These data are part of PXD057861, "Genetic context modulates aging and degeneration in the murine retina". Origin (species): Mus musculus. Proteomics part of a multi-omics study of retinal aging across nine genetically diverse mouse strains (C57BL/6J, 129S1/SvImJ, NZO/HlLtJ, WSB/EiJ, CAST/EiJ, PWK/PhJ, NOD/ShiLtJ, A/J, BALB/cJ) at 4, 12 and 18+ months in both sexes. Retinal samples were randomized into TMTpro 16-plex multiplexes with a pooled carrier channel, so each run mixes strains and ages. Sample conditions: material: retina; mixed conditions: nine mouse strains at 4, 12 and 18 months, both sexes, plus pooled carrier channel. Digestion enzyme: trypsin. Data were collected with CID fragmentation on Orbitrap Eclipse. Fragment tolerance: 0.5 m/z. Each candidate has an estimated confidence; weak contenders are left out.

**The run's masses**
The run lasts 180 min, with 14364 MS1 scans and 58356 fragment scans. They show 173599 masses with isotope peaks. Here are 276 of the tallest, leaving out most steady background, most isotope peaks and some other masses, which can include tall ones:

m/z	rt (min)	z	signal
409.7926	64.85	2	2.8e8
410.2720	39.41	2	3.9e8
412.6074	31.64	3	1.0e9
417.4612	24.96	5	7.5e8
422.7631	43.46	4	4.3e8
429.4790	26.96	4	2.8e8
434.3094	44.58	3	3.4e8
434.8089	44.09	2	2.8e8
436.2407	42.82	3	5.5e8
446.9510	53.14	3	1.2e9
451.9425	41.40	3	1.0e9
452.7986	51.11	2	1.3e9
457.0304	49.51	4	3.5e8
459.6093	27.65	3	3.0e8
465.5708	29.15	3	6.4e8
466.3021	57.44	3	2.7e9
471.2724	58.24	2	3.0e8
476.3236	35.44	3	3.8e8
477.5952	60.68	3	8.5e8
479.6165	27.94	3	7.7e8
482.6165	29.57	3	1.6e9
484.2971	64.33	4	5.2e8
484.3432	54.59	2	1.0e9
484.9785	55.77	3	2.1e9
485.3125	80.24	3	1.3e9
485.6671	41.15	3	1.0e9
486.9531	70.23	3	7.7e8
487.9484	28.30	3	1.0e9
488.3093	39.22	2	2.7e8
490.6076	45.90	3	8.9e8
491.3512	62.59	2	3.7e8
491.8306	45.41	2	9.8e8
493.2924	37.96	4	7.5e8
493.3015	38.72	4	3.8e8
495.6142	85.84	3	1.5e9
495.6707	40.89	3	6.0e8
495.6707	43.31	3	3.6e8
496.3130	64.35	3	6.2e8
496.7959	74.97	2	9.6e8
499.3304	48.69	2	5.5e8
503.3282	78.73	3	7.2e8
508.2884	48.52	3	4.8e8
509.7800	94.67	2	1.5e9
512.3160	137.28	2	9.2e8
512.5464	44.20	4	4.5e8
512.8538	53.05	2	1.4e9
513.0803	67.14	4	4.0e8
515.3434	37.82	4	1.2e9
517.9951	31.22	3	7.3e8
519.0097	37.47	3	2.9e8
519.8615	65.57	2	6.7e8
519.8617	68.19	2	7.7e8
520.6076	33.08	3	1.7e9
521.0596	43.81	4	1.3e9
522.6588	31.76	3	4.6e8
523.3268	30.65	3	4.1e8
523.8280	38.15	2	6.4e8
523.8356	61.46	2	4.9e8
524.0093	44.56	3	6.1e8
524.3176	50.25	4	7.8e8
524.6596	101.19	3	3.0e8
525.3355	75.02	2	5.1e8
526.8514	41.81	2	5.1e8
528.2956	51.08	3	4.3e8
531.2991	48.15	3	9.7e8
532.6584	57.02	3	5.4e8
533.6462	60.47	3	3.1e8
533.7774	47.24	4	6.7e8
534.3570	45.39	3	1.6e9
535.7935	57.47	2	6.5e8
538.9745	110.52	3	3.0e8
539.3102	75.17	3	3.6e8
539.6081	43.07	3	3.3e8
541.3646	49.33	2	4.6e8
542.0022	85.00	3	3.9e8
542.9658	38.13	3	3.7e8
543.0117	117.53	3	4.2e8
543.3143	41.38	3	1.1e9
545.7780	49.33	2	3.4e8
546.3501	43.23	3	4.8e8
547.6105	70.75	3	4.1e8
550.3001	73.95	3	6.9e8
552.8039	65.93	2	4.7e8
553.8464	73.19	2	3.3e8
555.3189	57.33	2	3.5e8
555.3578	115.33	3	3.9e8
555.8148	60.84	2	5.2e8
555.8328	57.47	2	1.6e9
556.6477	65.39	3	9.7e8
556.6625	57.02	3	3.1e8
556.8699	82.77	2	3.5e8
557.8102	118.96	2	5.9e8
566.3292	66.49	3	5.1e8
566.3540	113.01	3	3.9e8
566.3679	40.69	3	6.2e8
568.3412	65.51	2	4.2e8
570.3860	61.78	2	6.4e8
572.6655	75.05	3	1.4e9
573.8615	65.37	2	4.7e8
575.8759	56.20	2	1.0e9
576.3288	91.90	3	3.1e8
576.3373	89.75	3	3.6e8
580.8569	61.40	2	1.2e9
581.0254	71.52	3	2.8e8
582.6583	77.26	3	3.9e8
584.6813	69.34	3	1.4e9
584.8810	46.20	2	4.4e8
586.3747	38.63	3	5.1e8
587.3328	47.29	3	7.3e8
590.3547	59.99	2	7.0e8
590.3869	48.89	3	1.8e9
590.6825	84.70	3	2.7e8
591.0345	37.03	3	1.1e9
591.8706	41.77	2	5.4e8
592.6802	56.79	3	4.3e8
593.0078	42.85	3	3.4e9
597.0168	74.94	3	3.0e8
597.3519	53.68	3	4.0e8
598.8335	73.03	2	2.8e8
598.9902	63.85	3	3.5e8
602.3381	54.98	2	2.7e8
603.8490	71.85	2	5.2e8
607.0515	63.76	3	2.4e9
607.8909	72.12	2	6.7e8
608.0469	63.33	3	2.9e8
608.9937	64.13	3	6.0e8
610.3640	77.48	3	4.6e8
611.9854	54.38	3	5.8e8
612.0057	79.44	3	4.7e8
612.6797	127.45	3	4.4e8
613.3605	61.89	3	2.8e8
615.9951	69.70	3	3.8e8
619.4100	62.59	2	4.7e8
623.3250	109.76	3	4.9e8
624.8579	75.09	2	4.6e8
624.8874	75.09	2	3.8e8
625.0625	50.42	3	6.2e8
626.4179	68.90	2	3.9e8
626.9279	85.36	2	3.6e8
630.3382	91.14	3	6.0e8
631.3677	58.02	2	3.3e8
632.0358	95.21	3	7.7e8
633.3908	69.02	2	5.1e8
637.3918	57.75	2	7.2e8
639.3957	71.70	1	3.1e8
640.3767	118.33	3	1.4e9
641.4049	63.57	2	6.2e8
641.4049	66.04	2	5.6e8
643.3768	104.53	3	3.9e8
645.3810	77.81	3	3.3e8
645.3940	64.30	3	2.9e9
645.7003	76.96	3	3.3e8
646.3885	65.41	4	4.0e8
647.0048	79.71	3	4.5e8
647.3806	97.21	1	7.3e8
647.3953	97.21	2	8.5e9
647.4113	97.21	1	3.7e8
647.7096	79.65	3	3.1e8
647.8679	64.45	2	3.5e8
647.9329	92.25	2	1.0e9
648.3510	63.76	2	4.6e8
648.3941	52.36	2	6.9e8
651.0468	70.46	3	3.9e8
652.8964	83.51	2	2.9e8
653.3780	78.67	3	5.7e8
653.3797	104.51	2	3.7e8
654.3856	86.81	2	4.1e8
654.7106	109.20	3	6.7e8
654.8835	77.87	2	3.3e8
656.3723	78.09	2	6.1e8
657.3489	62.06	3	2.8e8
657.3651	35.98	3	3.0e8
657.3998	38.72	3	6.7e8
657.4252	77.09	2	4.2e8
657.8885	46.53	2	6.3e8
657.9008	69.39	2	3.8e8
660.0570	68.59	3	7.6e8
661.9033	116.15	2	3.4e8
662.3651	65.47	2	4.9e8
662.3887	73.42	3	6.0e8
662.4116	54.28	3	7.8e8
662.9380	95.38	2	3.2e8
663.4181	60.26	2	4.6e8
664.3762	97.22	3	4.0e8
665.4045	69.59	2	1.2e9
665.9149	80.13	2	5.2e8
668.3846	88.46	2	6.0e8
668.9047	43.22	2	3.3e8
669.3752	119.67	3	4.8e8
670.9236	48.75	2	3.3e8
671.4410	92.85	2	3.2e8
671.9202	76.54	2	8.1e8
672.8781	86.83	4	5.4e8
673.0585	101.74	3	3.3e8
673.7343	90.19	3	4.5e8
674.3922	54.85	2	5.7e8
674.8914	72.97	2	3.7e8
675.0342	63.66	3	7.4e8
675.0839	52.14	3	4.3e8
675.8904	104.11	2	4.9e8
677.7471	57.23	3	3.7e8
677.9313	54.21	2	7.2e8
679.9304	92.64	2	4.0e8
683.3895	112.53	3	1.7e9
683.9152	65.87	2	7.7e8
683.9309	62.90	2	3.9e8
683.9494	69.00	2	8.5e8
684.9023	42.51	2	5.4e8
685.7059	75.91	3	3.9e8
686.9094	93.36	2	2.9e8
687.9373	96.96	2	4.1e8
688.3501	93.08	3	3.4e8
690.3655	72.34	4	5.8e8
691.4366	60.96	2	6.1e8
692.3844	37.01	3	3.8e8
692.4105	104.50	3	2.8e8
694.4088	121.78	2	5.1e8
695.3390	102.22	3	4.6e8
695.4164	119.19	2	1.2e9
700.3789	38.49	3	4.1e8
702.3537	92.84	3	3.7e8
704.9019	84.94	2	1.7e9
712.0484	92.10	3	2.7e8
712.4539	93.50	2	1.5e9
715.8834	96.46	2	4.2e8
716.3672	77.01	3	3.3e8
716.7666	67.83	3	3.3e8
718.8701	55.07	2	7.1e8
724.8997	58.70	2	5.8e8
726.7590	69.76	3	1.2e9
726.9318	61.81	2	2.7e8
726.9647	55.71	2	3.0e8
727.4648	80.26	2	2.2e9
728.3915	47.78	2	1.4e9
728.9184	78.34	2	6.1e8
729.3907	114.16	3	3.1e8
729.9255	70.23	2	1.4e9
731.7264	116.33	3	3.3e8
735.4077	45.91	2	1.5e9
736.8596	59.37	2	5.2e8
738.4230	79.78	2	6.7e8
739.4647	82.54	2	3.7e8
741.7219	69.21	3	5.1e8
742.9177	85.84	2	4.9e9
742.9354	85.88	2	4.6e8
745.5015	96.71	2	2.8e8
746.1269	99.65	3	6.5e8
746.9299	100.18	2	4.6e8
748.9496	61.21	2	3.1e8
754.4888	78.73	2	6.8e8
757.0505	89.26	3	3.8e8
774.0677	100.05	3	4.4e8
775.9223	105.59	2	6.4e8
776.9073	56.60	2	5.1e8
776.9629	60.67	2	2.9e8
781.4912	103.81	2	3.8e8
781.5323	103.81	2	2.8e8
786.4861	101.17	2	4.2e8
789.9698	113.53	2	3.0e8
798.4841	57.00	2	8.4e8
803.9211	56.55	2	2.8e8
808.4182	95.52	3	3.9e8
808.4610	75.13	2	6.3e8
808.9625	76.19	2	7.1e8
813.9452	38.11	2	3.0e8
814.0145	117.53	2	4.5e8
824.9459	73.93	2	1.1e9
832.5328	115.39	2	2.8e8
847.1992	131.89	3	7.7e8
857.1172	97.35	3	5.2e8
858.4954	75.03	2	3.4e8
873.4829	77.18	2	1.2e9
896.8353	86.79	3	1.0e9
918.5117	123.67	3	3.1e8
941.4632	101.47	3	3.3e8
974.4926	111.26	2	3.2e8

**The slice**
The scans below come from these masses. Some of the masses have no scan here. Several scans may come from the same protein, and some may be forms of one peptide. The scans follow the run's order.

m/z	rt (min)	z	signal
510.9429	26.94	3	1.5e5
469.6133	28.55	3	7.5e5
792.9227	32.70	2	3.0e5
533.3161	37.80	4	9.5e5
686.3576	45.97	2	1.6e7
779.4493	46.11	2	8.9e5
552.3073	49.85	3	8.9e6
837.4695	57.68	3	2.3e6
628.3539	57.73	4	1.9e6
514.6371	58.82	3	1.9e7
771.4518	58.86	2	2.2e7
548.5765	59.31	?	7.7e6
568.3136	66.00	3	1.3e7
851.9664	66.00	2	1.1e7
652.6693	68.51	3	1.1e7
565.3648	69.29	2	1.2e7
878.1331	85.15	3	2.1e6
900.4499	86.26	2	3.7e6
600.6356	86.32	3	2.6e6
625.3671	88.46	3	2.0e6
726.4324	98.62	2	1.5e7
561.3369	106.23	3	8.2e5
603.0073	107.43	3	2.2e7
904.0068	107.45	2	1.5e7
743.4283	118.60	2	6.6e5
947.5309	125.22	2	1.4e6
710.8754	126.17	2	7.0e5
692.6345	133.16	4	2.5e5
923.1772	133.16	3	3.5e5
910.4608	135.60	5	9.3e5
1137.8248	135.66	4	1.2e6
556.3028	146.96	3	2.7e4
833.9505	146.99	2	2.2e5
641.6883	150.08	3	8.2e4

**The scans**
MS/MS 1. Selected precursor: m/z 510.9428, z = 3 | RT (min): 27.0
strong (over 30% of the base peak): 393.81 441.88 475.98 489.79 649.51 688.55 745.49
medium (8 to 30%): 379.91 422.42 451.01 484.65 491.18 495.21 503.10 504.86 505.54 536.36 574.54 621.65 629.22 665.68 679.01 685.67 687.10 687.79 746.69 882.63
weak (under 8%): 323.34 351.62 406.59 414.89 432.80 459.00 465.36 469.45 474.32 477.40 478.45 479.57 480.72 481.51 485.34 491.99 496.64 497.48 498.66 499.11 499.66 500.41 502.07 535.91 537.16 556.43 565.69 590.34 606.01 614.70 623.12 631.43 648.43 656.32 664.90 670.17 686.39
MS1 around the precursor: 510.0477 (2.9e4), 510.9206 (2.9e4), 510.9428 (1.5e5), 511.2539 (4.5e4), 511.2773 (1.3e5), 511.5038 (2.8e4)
Interpretation: (+304.21)-C(+57.02)ALHGGQTVQR, high, 99%
Source protein: NAD(+) hydrolase SARM1 (Sarm1, Q6PDS3)
Ion assignments: 688.55: y6 | 745.49: y7 | 882.63: y8 | 441.88: y8++ | 465.36: b1 | 536.36: b2 | 649.51: b3 | 393.81: b4++ | 422.42: b5++ | 451.01: b6++ | 679.01: b10++ | 485.34: y4-H2O | 537.16: b2 M+1

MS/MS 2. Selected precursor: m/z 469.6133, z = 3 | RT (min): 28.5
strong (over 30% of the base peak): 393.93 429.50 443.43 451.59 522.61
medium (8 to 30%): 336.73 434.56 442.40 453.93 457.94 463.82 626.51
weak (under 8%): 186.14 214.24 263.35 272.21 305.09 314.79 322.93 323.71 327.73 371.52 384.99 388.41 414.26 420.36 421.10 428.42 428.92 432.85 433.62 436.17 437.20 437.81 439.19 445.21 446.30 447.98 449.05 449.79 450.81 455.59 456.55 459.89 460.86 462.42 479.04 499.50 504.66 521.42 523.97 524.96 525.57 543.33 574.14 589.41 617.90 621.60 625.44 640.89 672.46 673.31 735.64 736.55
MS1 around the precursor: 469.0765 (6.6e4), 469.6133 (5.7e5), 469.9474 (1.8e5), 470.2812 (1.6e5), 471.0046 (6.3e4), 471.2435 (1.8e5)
Interpretation: (+304.21)-HTENVAK(+304.21), high, 99%
Source protein: Transcriptional repressor CTCF (Ctcf, Q61164)
Ion assignments: 451.59: y1 | 522.61: y2 | 621.60: y3 | 735.64: y4 | 442.40: b1 | 672.46: b3 | 336.73: b3++ | 393.93: b4++ | 443.43: b5++ | 479.04: b6++ | 434.56: b5-H2O++ | 463.82: prec-H2O+++ | 673.31: b3 M+1 | 736.55: y4 M+1

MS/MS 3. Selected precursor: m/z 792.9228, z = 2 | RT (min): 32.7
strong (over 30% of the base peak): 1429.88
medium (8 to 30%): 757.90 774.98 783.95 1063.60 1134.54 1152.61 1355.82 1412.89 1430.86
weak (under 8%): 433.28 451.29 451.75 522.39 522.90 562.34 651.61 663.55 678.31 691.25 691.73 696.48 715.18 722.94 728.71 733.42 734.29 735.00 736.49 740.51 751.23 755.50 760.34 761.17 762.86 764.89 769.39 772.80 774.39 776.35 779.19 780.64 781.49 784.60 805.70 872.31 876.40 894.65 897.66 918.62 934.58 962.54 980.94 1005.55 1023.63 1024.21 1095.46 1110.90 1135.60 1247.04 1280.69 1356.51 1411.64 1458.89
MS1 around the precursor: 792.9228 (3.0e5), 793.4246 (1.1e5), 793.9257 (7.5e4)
Interpretation: (+304.21)-QEENEEAK(+304.21), high, 99%
Source protein: Gamma-synuclein (Sncg, Q9Z0F7)
Ion assignments: 451.29: y1 | 522.39: y2 | 651.61: y3 | 780.64: y4 | 894.65: y5 | 1023.63: y6 | 1152.61: y7 | 562.34: b2 | 934.58: b5 | 1063.60: b6 | 1134.54: b7 | 876.40: y5-H2O | 1005.55: y6-H2O | 663.55: a3 | 783.95: prec-H2O++

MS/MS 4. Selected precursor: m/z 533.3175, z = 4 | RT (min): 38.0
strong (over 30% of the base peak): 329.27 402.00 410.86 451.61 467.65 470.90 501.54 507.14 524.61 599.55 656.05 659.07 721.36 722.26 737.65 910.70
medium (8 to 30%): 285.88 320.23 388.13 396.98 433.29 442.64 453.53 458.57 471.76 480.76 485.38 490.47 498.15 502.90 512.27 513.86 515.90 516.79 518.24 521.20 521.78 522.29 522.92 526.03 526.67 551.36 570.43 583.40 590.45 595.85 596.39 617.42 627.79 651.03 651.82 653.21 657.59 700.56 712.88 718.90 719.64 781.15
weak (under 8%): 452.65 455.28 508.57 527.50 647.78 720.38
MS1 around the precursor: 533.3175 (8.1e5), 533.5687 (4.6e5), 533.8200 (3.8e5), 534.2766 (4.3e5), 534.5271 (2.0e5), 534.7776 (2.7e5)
Interpretation: (+304.21)-QHSYIEQGK(+304.21)K(+304.21), high, 99%
Source protein: Transcriptional repressor CTCF (Ctcf, Q61164)
Ion assignments: 451.61: y1 | 470.90: y3++ | 599.55: y5++ | 656.05: y6++ | 737.65: y7++ | 781.15: y8++ | 433.29: b1 | 570.43: b2 | 285.88: b2++ | 329.27: b3++ | 410.86: b4++ | 467.65: b5++ | 595.85: b7++ | 452.65: y1 M+1

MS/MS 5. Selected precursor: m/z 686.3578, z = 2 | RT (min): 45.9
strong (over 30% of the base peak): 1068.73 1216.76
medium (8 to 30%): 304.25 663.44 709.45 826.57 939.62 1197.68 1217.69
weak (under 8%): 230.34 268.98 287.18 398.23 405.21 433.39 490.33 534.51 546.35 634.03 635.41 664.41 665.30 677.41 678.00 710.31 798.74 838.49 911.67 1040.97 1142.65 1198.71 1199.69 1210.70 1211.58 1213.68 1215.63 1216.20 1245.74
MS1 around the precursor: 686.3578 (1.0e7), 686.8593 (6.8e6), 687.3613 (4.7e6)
Interpretation: (+304.21)-QLYEEETR, high, 99%
Source protein: Keratin, type II cuticular 87 (Krt87, Q6IMF0) (or a close relative)
Ion assignments: 534.51: y4 | 663.44: y5 | 826.57: y6 | 939.62: y7 | 433.39: b1 | 709.45: b3 | 838.49: b4 | 1197.68: b7 | 1068.73: a6 | 677.41: prec-H2O++ | 664.41: y5 M+1 | 710.31: b3 M+1 | 1198.71: b7 M+1

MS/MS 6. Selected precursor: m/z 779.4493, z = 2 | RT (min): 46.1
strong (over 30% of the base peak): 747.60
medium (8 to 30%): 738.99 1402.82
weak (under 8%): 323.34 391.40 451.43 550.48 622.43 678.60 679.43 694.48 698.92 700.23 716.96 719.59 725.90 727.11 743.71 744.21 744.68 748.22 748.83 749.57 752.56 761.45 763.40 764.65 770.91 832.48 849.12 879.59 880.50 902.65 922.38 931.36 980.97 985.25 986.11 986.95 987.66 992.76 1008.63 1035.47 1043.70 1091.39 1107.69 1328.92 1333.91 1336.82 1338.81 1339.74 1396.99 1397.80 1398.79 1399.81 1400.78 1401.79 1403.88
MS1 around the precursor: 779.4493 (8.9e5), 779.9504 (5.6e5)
Interpretation: (+304.21)-NM(+15.99)ISNQVK(+304.21), fairly high, 90%
Source protein: Complexin-4 (Cplx4, Q80WM3)
Ion assignments: 451.43: y1 | 879.59: y5 | 1008.63: b6 | 1107.69: b7 | 749.57: b4-NH3

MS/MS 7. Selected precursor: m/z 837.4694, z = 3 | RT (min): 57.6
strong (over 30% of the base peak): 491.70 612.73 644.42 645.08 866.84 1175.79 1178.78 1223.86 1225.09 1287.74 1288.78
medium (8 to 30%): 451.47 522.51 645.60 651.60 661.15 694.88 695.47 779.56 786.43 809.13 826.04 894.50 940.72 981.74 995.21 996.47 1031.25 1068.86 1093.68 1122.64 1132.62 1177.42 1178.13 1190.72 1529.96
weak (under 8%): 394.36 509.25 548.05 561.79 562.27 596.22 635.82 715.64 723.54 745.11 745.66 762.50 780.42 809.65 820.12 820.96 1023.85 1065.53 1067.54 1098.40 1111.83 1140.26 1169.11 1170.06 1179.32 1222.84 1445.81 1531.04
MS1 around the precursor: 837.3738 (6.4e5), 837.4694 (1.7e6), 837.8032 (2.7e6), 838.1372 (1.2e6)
Interpretation: (+304.21)-K(+304.21)EDLEPPAQDQEAK(+304.21), high, 99%
Source protein: Gamma-synuclein (Sncg, Q9Z0F7)
Ion assignments: 451.47: y1 | 522.51: y2 | 651.60: y3 | 779.56: y4 | 894.50: y5 | 1093.68: y7 | 1190.72: y8 | 596.22: y8++ | 1287.74: y9 | 644.42: y9++ | 1529.96: y11 | 981.74: b3 | 491.70: b3++ | 1223.86: b5 | 612.73: b5++ | 661.15: b6++ | 745.11: b8++ | 809.13: b9++ | 866.84: b10++ | 995.21: b12++ | 762.50: y4-NH3 | 780.42: y4 M+1 | 1288.78: y9 M+1 | 1531.04: y11 M+1

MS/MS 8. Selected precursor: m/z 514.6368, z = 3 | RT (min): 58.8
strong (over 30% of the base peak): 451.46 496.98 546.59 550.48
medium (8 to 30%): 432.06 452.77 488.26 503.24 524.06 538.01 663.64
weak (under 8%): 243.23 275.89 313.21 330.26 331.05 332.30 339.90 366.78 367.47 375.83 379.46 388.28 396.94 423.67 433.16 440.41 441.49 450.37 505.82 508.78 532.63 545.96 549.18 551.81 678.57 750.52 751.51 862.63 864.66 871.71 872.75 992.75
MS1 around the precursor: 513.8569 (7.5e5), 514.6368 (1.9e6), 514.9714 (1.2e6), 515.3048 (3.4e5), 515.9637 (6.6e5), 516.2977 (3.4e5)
Interpretation: (+304.21)-NMISNQVK(+304.21), high, 99%
Source protein: Complexin-4 (Cplx4, Q80WM3)
Ion assignments: 451.46: y1 | 550.48: y2 | 678.57: y3 | 339.90: y3++ | 396.94: y4++ | 440.41: y5++ | 992.75: y6 | 663.64: b3 | 750.52: b4 | 375.83: b4++ | 864.66: b5 | 546.59: b7++ | 496.98: y6++ or b6++ | 751.51: b4 M+1

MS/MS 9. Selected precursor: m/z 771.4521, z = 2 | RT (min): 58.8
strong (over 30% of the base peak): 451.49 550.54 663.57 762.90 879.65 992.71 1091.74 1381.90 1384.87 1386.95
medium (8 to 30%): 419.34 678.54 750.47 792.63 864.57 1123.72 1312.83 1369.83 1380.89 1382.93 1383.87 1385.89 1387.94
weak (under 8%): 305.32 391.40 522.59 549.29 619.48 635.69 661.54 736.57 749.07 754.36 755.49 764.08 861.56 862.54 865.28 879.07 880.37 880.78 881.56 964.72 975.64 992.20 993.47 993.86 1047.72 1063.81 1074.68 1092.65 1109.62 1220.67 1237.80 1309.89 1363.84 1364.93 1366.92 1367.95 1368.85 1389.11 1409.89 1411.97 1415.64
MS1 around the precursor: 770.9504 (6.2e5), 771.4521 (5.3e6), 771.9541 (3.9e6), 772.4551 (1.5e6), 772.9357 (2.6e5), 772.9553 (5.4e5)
Same neutral mass as scan 8, at another charge and at about the same time. Shared peaks include that scan's b3, b4, b5, y1, y2, y3 and y6.
Interpretation: (+304.21)-NMISNQVK(+304.21), high, 99%
Source protein: Complexin-4 (Cplx4, Q80WM3)
Ion assignments: 451.49: y1 | 550.54: y2 | 678.54: y3 | 792.63: y4 | 879.65: y5 | 992.71: y6 | 1123.72: y7 | 419.34: b1 | 663.57: b3 | 750.47: b4 | 864.57: b5 | 1091.74: b7 | 661.54: y3-NH3 | 861.56: y5-H2O | 862.54: y5-NH3 | 1074.68: b7-NH3 | 391.40: a1 | 964.72: a6 | 762.90: prec-H2O++ | 1092.65: b7 M+1

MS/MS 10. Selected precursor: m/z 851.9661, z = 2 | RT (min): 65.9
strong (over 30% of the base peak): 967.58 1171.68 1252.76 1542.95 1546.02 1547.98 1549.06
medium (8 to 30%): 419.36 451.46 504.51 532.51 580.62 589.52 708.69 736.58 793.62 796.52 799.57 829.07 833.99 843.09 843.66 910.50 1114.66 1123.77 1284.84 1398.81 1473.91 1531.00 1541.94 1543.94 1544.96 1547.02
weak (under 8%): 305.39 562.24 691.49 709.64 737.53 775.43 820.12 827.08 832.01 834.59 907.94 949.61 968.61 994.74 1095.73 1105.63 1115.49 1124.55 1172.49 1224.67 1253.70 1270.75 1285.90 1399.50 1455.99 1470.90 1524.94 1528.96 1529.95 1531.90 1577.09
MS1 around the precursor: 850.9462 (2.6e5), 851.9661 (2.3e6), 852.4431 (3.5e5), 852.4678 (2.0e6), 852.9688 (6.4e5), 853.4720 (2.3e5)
Interpretation: (+304.21)-NLGFGGGSEEK(+304.21), high, 99%
Source protein: Complexin-4 (Cplx4, Q80WM3)
Ion assignments: 451.46: y1 | 580.62: y2 | 796.52: y4 | 910.50: y6 | 967.58: y7 | 1114.66: y8 | 1171.68: y9 | 1284.84: y10 | 419.36: b1 | 532.51: b2 | 589.52: b3 | 736.58: b4 | 793.62: b5 | 994.74: b8 | 1123.77: b9 | 1252.76: b10 | 691.49: y3-H2O | 949.61: y7-H2O | 1105.63: b9-H2O | 504.51: a2 | 708.69: a4 | 1095.73: a9 | 1224.67: a10 | 843.09: prec-H2O++ | 737.53: b4 M+1 | 968.61: y7 M+1 | 1115.49: y8 M+1 | 1172.49: y9 M+1 | 1253.70: b10 M+1 | 1285.90: y10 M+1

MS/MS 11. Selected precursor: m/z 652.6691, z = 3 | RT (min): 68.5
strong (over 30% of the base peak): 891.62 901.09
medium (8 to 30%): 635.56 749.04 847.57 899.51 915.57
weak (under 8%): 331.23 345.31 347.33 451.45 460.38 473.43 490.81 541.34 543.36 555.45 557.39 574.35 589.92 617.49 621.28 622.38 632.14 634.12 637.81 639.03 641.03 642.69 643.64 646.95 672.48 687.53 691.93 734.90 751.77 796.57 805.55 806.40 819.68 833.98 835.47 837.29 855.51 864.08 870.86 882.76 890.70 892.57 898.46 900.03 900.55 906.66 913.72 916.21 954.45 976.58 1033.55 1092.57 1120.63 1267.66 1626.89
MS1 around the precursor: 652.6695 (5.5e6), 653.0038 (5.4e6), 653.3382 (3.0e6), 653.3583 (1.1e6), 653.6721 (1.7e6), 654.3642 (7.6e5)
Interpretation: (+304.21)-RVEFSGEC(+57.02)LNLGDR, high, 99%
Source protein: Beta-crystallin B1 (Crybb1, Q9WVJ5)
Ion assignments: 460.38: y4 | 574.35: y5 | 687.53: y6 | 847.57: y7 | 976.58: y8 | 1033.55: y9 | 1120.63: y10 | 1267.66: y11 | 345.31: b3++ | 555.45: b7++ | 635.56: b8++ | 691.93: b9++ | 749.04: b10++ | 805.55: b11++ | 833.98: b12++ | 891.62: b13++ | 557.39: y5-NH3 | 672.48: b3-NH3

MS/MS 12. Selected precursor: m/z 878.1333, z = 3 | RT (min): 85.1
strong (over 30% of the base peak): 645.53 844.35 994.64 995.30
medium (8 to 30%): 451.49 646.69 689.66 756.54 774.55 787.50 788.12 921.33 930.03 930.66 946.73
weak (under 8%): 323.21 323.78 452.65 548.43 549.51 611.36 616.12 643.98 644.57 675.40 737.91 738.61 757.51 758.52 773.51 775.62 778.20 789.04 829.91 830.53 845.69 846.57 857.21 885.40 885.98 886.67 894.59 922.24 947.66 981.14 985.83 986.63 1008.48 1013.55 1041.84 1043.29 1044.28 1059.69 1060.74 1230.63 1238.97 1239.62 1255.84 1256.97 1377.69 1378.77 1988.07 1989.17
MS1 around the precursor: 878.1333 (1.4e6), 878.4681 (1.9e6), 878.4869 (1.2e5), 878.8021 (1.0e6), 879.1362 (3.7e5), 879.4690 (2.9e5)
Interpretation: (+304.21)-QWHQEGC(+57.02)FPVLTAEPPK(+304.21), high, 99%
Source protein: Beta-crystallin B1 (Crybb1, Q9WVJ5)
Ion assignments: 451.49: y1 | 548.43: y2 | 645.53: y3 | 323.21: y3++ | 774.55: y4 | 845.69: y5 | 946.73: y6 | 1059.69: y7 | 1255.84: y9 | 756.54: b3 | 1230.63: b7 | 616.12: b7++ | 1377.69: b8 | 689.66: b8++ | 787.50: b10++ | 844.35: b11++ | 894.59: b12++ | 930.03: b13++ | 1988.07: b14 | 994.64: b14++ | 1043.29: b15++ | 921.33: b13-H2O++ | 452.65: y1 M+1 | 549.51: y2 M+1 | 646.69: y3 M+1 | 775.62: y4 M+1 | 947.66: y6 M+1 | 1060.74: y7 M+1 | 1256.97: y9 M+1 | 1378.77: b8 M+1 | 1989.17: b14 M+1

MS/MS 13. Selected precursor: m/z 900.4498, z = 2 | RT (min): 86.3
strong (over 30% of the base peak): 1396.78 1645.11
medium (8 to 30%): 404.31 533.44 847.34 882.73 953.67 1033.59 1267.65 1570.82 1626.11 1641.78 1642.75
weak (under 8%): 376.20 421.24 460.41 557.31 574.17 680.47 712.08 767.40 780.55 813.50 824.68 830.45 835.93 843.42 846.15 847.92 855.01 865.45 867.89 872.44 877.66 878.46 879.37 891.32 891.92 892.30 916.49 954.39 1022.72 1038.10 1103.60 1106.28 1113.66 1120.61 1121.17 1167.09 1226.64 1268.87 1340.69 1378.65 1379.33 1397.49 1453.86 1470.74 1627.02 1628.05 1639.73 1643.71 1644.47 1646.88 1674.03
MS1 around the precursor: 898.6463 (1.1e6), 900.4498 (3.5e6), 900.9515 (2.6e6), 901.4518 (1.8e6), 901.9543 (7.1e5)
Against scan 11, the neutral mass is about 156.10 Da lighter. Recurring here: scan 11's y4, y7, y9, y10 and y11.
Interpretation: (+304.21)-VEFSGEC(+57.02)LNLGDR, high, 99%
Source protein: Beta-crystallin B1 (Crybb1, Q9WVJ5)
Ion assignments: 460.41: y4 | 847.34: y7 | 1033.59: y9 | 1120.61: y10 | 1267.65: y11 | 1396.78: y12 | 404.31: b1 | 533.44: b2 | 680.47: b3 | 767.40: b4 | 824.68: b5 | 953.67: b6 | 1113.66: b7 | 1226.64: b8 | 1340.69: b9 | 1453.86: b10 | 557.31: y5-NH3 | 830.45: y7-NH3 | 1103.60: y10-NH3 | 1378.65: y12-H2O

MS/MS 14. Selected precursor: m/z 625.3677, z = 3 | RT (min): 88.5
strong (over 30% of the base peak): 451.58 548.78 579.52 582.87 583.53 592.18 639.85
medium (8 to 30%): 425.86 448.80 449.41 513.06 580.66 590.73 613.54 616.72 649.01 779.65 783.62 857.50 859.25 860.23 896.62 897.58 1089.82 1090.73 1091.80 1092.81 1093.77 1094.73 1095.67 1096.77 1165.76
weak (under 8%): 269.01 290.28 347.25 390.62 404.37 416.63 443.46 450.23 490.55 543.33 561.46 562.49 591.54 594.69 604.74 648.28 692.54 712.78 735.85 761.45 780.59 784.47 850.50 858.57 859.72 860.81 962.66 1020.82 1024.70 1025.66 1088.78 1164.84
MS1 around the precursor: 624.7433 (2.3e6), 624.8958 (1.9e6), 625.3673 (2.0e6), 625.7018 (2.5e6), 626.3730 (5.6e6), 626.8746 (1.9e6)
Interpretation: (+304.21)-VTYDIQASLQK(+304.21), high, 99%
Source protein: AP-3 complex subunit delta-1 (Ap3d1, O54774)
Ion assignments: 451.58: y1 | 579.52: y2 | 290.28: y2++ | 692.54: y3 | 779.65: y4 | 850.50: y5 | 425.86: y5++ | 404.37: b1 | 783.62: b4 | 896.62: b5 | 448.80: b5++ | 1024.70: b6 | 513.06: b6++ | 1095.67: b7 | 548.78: b7++ | 592.18: b8++ | 561.46: y2-H2O | 1165.76: b8-NH3 | 582.87: b8-H2O++ | 580.66: y2 M+1 | 780.59: y4 M+1 | 784.47: b4 M+1 | 897.58: b5 M+1 | 1096.77: b7 M+1

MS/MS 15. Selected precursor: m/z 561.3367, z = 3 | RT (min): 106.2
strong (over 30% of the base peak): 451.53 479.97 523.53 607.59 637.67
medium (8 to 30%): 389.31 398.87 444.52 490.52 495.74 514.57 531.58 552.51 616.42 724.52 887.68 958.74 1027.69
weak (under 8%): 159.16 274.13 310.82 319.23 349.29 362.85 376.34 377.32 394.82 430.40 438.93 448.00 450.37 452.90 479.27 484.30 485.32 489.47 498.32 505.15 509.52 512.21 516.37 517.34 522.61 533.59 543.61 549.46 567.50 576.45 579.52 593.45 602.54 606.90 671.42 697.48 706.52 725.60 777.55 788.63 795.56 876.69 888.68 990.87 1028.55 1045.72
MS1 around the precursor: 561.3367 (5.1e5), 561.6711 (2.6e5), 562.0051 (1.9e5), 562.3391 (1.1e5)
Interpretation: (+304.21)-ILPC(+57.02)VASWK(+304.21), high, 99%
Source protein: NAD(+) hydrolase SARM1 (Sarm1, Q6PDS3)
Ion assignments: 451.53: y1 | 637.67: y2 | 724.52: y3 | 795.56: y4 | 448.00: y5++ | 531.58: b2 | 788.63: b4 | 887.68: b5 | 444.52: b5++ | 958.74: b6 | 479.97: b6++ | 1045.72: b7 | 523.53: b7++ | 616.42: b8++ | 706.52: y3-H2O | 389.31: y4-H2O++ | 876.69: y5-H2O | 1027.69: b7-H2O | 514.57: b7-H2O++ | 607.59: b8-H2O++ | 725.60: y3 M+1 | 888.68: b5 M+1 | 1028.55: b7-H2O M+1

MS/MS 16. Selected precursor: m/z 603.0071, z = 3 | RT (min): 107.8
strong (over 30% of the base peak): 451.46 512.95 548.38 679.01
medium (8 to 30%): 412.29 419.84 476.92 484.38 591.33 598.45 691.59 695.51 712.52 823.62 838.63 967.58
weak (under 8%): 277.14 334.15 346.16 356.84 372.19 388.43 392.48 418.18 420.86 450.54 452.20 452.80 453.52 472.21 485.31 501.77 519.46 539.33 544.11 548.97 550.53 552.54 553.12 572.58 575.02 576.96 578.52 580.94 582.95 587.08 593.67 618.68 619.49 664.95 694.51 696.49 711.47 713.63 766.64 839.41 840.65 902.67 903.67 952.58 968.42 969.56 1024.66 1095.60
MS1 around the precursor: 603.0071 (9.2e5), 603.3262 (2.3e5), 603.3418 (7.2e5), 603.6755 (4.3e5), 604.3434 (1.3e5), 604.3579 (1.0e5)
Interpretation: (+304.21)-IC(+57.02)LFEGANFK(+304.21), high, 99%
Source protein: Beta-crystallin B1 (Crybb1, Q9WVJ5)
Ion assignments: 451.46: y1 | 598.45: y2 | 712.52: y3 | 356.84: y3++ | 840.65: y5 | 578.52: b2 | 691.59: b3 | 838.63: b4 | 419.84: b4++ | 967.58: b5 | 484.38: b5++ | 1024.66: b6 | 512.95: b6++ | 1095.60: b7 | 548.38: b7++ | 679.01: b9++ | 694.51: y3-H2O | 823.62: y5-NH3 | 952.58: y6-NH3 | 695.51: y9++ or y3-NH3 | 713.63: y3 M+1 | 968.42: b5 M+1

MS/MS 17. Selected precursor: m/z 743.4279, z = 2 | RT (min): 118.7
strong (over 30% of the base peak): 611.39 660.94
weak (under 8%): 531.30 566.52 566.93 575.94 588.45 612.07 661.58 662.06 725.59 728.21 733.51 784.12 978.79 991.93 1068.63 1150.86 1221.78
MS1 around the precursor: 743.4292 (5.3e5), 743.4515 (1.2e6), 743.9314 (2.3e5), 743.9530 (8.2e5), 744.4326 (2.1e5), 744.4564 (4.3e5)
Interpretation: (+304.21)-ITTITGSTAAVF, fairly high, 90%
Source protein: Poly(rC)-binding protein 4 (Pcbp4, P57724)
Ion assignments: 733.51: b4 | 1150.86: b9 | 1221.78: b10

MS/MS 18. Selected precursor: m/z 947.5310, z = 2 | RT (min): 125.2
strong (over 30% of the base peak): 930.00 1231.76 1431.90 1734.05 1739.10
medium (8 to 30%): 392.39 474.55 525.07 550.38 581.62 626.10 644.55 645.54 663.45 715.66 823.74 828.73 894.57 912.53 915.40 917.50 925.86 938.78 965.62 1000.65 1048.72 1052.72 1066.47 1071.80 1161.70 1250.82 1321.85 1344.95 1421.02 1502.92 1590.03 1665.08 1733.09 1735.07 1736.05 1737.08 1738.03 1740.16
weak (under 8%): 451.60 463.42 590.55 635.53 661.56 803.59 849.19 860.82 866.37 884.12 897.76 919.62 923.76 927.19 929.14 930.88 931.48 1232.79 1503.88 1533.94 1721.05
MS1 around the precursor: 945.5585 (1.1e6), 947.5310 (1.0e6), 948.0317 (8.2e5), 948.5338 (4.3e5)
Interpretation: (+304.21)-SASLC(+57.02)AATLAAVLWR, high, 99%
Source protein: Hexokinase-2 (Hk2, O08528)
Ion assignments: 474.55: y3 | 644.55: y5 | 715.66: y6 | 828.73: y7 | 1000.65: y9 | 1071.80: y10 | 1231.76: y11 | 1344.95: y12 | 1431.90: y13 | 1502.92: y14 | 392.39: b1 | 463.42: b2 | 550.38: b3 | 663.45: b4 | 823.74: b5 | 894.57: b6 | 965.62: b7 | 1250.82: b10 | 1321.85: b11 | 1421.02: b12 | 1533.94: b13 | 1048.72: b8-H2O | 1161.70: b9-H2O | 635.53: a4 | 938.78: prec-H2O++ | 1503.88: y14 M+1

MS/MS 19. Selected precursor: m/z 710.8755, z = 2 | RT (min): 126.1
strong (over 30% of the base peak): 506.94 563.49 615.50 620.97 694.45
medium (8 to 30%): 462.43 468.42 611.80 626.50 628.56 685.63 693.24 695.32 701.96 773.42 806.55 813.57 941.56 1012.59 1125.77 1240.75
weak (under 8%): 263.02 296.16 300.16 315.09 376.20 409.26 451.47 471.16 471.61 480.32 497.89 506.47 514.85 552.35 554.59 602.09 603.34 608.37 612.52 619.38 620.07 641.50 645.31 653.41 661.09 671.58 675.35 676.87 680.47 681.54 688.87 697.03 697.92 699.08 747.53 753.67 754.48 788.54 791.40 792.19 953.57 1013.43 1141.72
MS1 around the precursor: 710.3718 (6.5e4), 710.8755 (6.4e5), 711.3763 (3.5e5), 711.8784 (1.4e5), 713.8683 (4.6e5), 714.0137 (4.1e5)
Interpretation: unknown

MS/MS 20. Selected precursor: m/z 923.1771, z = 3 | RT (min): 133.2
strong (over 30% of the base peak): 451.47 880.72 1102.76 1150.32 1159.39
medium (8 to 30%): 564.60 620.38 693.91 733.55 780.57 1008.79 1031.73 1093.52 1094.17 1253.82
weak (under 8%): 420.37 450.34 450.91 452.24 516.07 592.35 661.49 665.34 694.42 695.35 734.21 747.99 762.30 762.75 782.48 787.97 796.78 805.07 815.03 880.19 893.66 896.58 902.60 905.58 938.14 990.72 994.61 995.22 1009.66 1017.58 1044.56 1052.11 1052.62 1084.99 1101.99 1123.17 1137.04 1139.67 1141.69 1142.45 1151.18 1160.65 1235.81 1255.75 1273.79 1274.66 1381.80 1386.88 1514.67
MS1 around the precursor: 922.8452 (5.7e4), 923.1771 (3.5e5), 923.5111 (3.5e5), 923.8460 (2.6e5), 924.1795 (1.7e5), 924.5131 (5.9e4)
Interpretation: (+304.21)-DSILGQLQNLQNMDLDTIK(+304.21), high, 99%
Source protein: Complexin-4 (Cplx4, Q80WM3)
Ion assignments: 451.47: y1 | 564.60: y2 | 780.57: y4 | 893.66: y5 | 1008.79: y6 | 1139.67: y7 | 1253.82: y8 | 1381.80: y9 | 747.99: y10++ | 805.07: y11++ | 420.37: b1 | 620.38: b3 | 733.55: b4 | 1031.73: b7 | 1273.79: b9 | 1386.88: b10 | 693.91: b10++ | 815.03: b12++ | 880.72: b13++ | 938.14: b14++ | 994.61: b15++ | 1052.11: b16++ | 1102.76: b17++ | 1159.39: b18++ | 990.72: y6-H2O | 1235.81: y8-H2O | 1141.69: b8-H2O | 1255.75: b9-H2O | 1093.52: b17-H2O++ | 1150.32: b18-H2O++ | 1009.66: y6 M+1 | 1274.66: b9 M+1

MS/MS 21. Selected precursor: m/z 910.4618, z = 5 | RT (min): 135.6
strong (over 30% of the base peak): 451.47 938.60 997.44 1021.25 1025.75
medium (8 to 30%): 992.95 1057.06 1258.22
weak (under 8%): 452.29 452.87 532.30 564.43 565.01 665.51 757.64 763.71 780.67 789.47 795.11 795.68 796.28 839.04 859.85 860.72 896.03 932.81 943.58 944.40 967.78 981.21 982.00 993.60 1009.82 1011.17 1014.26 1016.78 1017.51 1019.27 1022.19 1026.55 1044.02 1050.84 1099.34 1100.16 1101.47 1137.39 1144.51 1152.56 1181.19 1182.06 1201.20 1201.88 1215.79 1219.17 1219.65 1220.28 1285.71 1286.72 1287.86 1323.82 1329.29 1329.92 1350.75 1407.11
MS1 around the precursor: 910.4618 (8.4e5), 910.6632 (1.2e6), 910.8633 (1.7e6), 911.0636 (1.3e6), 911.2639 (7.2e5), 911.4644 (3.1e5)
Interpretation: (+304.21)-MVDEDQDEEEEK(+304.21)DSILGQLQNLQNMDLDTIK(+304.21), fairly high, 90%
Source protein: Complexin-4 (Cplx4, Q80WM3)
Ion assignments: 451.47: y1 | 564.43: y2 | 665.51: y3 | 1137.39: b7 | 452.29: y1 M+1

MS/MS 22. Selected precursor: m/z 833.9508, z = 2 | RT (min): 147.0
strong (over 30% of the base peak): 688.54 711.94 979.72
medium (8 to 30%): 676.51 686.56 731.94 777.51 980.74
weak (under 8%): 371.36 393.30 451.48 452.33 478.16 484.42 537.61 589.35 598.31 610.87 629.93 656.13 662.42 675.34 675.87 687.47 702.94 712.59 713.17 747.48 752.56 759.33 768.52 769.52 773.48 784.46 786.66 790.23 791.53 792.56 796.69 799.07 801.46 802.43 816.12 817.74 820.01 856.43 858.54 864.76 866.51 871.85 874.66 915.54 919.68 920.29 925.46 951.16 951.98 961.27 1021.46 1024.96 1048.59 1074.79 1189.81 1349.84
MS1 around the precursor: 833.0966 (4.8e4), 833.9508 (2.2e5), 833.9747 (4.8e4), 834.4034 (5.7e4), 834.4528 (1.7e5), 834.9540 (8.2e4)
Interpretation: (+304.21)-GNIYNIPIC(+57.02)LW, high, 99%
Source protein: Tumor susceptibility gene 101 protein (Tsg101, Q61187)
Ion assignments: 688.54: y5 | 801.46: y6 | 915.54: y7 | 589.35: b3 | 752.56: b4 | 866.51: b5 | 979.72: b6 | 1189.81: b8 | 1349.84: b9 | 980.74: b6 M+1

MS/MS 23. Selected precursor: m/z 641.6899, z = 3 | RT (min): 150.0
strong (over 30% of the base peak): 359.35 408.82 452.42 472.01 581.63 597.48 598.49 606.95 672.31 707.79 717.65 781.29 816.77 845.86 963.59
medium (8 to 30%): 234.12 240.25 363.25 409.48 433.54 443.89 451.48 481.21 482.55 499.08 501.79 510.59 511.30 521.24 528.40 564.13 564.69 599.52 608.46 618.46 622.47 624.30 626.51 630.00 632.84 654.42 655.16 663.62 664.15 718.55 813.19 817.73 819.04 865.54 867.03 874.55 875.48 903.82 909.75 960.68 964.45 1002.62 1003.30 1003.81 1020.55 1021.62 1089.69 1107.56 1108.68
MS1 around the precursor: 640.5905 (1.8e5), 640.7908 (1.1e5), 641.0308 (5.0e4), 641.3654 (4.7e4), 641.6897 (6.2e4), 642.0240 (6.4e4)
Interpretation: (+304.21)-SLIVVSGPWVAFEQS, high, 99%
Source protein: Beta-crystallin B1 (Crybb1, Q9WVJ5)
Ion assignments: 234.12: y2 | 363.25: y3 | 581.63: y5 | 963.59: y8 | 1020.55: y9 | 1107.56: y10 | 618.46: b3 | 717.65: b4 | 816.77: b5 | 903.82: b6 | 960.68: b7 | 481.21: b7++ | 622.47: b9++ | 672.31: b10++ | 707.79: b11++ | 781.29: b12++ | 845.86: b13++ | 909.75: b14++ | 472.01: b7-H2O++ | 718.55: b4 M+1 | 817.73: b5 M+1 | 1108.68: y10 M+1

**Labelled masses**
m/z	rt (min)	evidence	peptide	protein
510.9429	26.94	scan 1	(+304.21)-C(+57.02)ALHGGQTVQR	Sarm1
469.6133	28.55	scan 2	(+304.21)-HTENVAK(+304.21)	Ctcf
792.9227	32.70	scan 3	(+304.21)-QEENEEAK(+304.21)	Sncg
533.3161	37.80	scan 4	(+304.21)-QHSYIEQGK(+304.21)K(+304.21)	Ctcf
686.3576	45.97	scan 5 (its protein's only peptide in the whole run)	(+304.21)-QLYEEETR	Krt87 (or a close relative) (rests on one peptide)
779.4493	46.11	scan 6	(+304.21)-NM(+15.99)ISNQVK(+304.21)	Cplx4
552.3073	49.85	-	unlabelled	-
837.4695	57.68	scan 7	(+304.21)-K(+304.21)EDLEPPAQDQEAK(+304.21)	Sncg
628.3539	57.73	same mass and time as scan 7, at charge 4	(+304.21)-K(+304.21)EDLEPPAQDQEAK(+304.21)	Sncg
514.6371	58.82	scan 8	(+304.21)-NMISNQVK(+304.21)	Cplx4
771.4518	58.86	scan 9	(+304.21)-NMISNQVK(+304.21)	Cplx4
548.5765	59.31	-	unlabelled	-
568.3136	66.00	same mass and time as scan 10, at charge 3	(+304.21)-NLGFGGGSEEK(+304.21)	Cplx4
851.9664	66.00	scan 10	(+304.21)-NLGFGGGSEEK(+304.21)	Cplx4
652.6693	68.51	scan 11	(+304.21)-RVEFSGEC(+57.02)LNLGDR	Crybb1
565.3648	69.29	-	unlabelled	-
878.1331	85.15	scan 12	(+304.21)-QWHQEGC(+57.02)FPVLTAEPPK(+304.21)	Crybb1
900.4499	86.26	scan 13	(+304.21)-VEFSGEC(+57.02)LNLGDR	Crybb1
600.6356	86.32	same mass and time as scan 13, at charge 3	(+304.21)-VEFSGEC(+57.02)LNLGDR	Crybb1
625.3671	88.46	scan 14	(+304.21)-VTYDIQASLQK(+304.21)	Ap3d1
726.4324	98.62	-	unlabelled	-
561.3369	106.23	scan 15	(+304.21)-ILPC(+57.02)VASWK(+304.21)	Sarm1
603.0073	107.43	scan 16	(+304.21)-IC(+57.02)LFEGANFK(+304.21)	Crybb1
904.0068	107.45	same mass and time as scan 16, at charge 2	(+304.21)-IC(+57.02)LFEGANFK(+304.21)	Crybb1
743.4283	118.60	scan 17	(+304.21)-ITTITGSTAAVF	Pcbp4
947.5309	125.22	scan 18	(+304.21)-SASLC(+57.02)AATLAAVLWR	Hk2
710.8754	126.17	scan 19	unlabelled	-
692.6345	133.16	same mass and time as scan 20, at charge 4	(+304.21)-DSILGQLQNLQNMDLDTIK(+304.21)	Cplx4
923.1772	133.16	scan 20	(+304.21)-DSILGQLQNLQNMDLDTIK(+304.21)	Cplx4
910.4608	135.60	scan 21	(+304.21)-MVDEDQDEEEEK(+304.21)DSILGQLQNLQNMDLDTIK(+304.21)	Cplx4
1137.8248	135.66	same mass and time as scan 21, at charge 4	(+304.21)-MVDEDQDEEEEK(+304.21)DSILGQLQNLQNMDLDTIK(+304.21)	Cplx4
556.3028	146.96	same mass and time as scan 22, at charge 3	(+304.21)-GNIYNIPIC(+57.02)LW	Tsg101
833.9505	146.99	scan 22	(+304.21)-GNIYNIPIC(+57.02)LW	Tsg101
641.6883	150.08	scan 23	(+304.21)-SLIVVSGPWVAFEQS	Crybb1

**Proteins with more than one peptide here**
- Scans 1 and 15: 2 peptides of NAD(+) hydrolase SARM1 (Sarm1, Q6PDS3). These scans cover residues 233-243 and 405-413 of its 724 residues.
- Scans 2 and 4: 2 peptides of Transcriptional repressor CTCF (Ctcf, Q61164). These scans cover residues 430-436 and 459-468 of its 736 residues.
- Scans 3 and 7: 2 peptides of Gamma-synuclein (Sncg, Q9Z0F7). These scans cover residues 97-110 and 112-119 of its 123 residues.
- Scans 6, 8, 9, 10, 20 and 21: 4 peptides of Complexin-4 (Cplx4, Q80WM3). These scans cover residues 7-25 and 109-139 of its 160 residues.
- Scans 11, 12, 13, 16 and 23: 5 peptides of Beta-crystallin B1 (Crybb1, Q9WVJ5). These scans cover residues 71-84, 91-105, 149-158 and 234-250 of its 250 residues.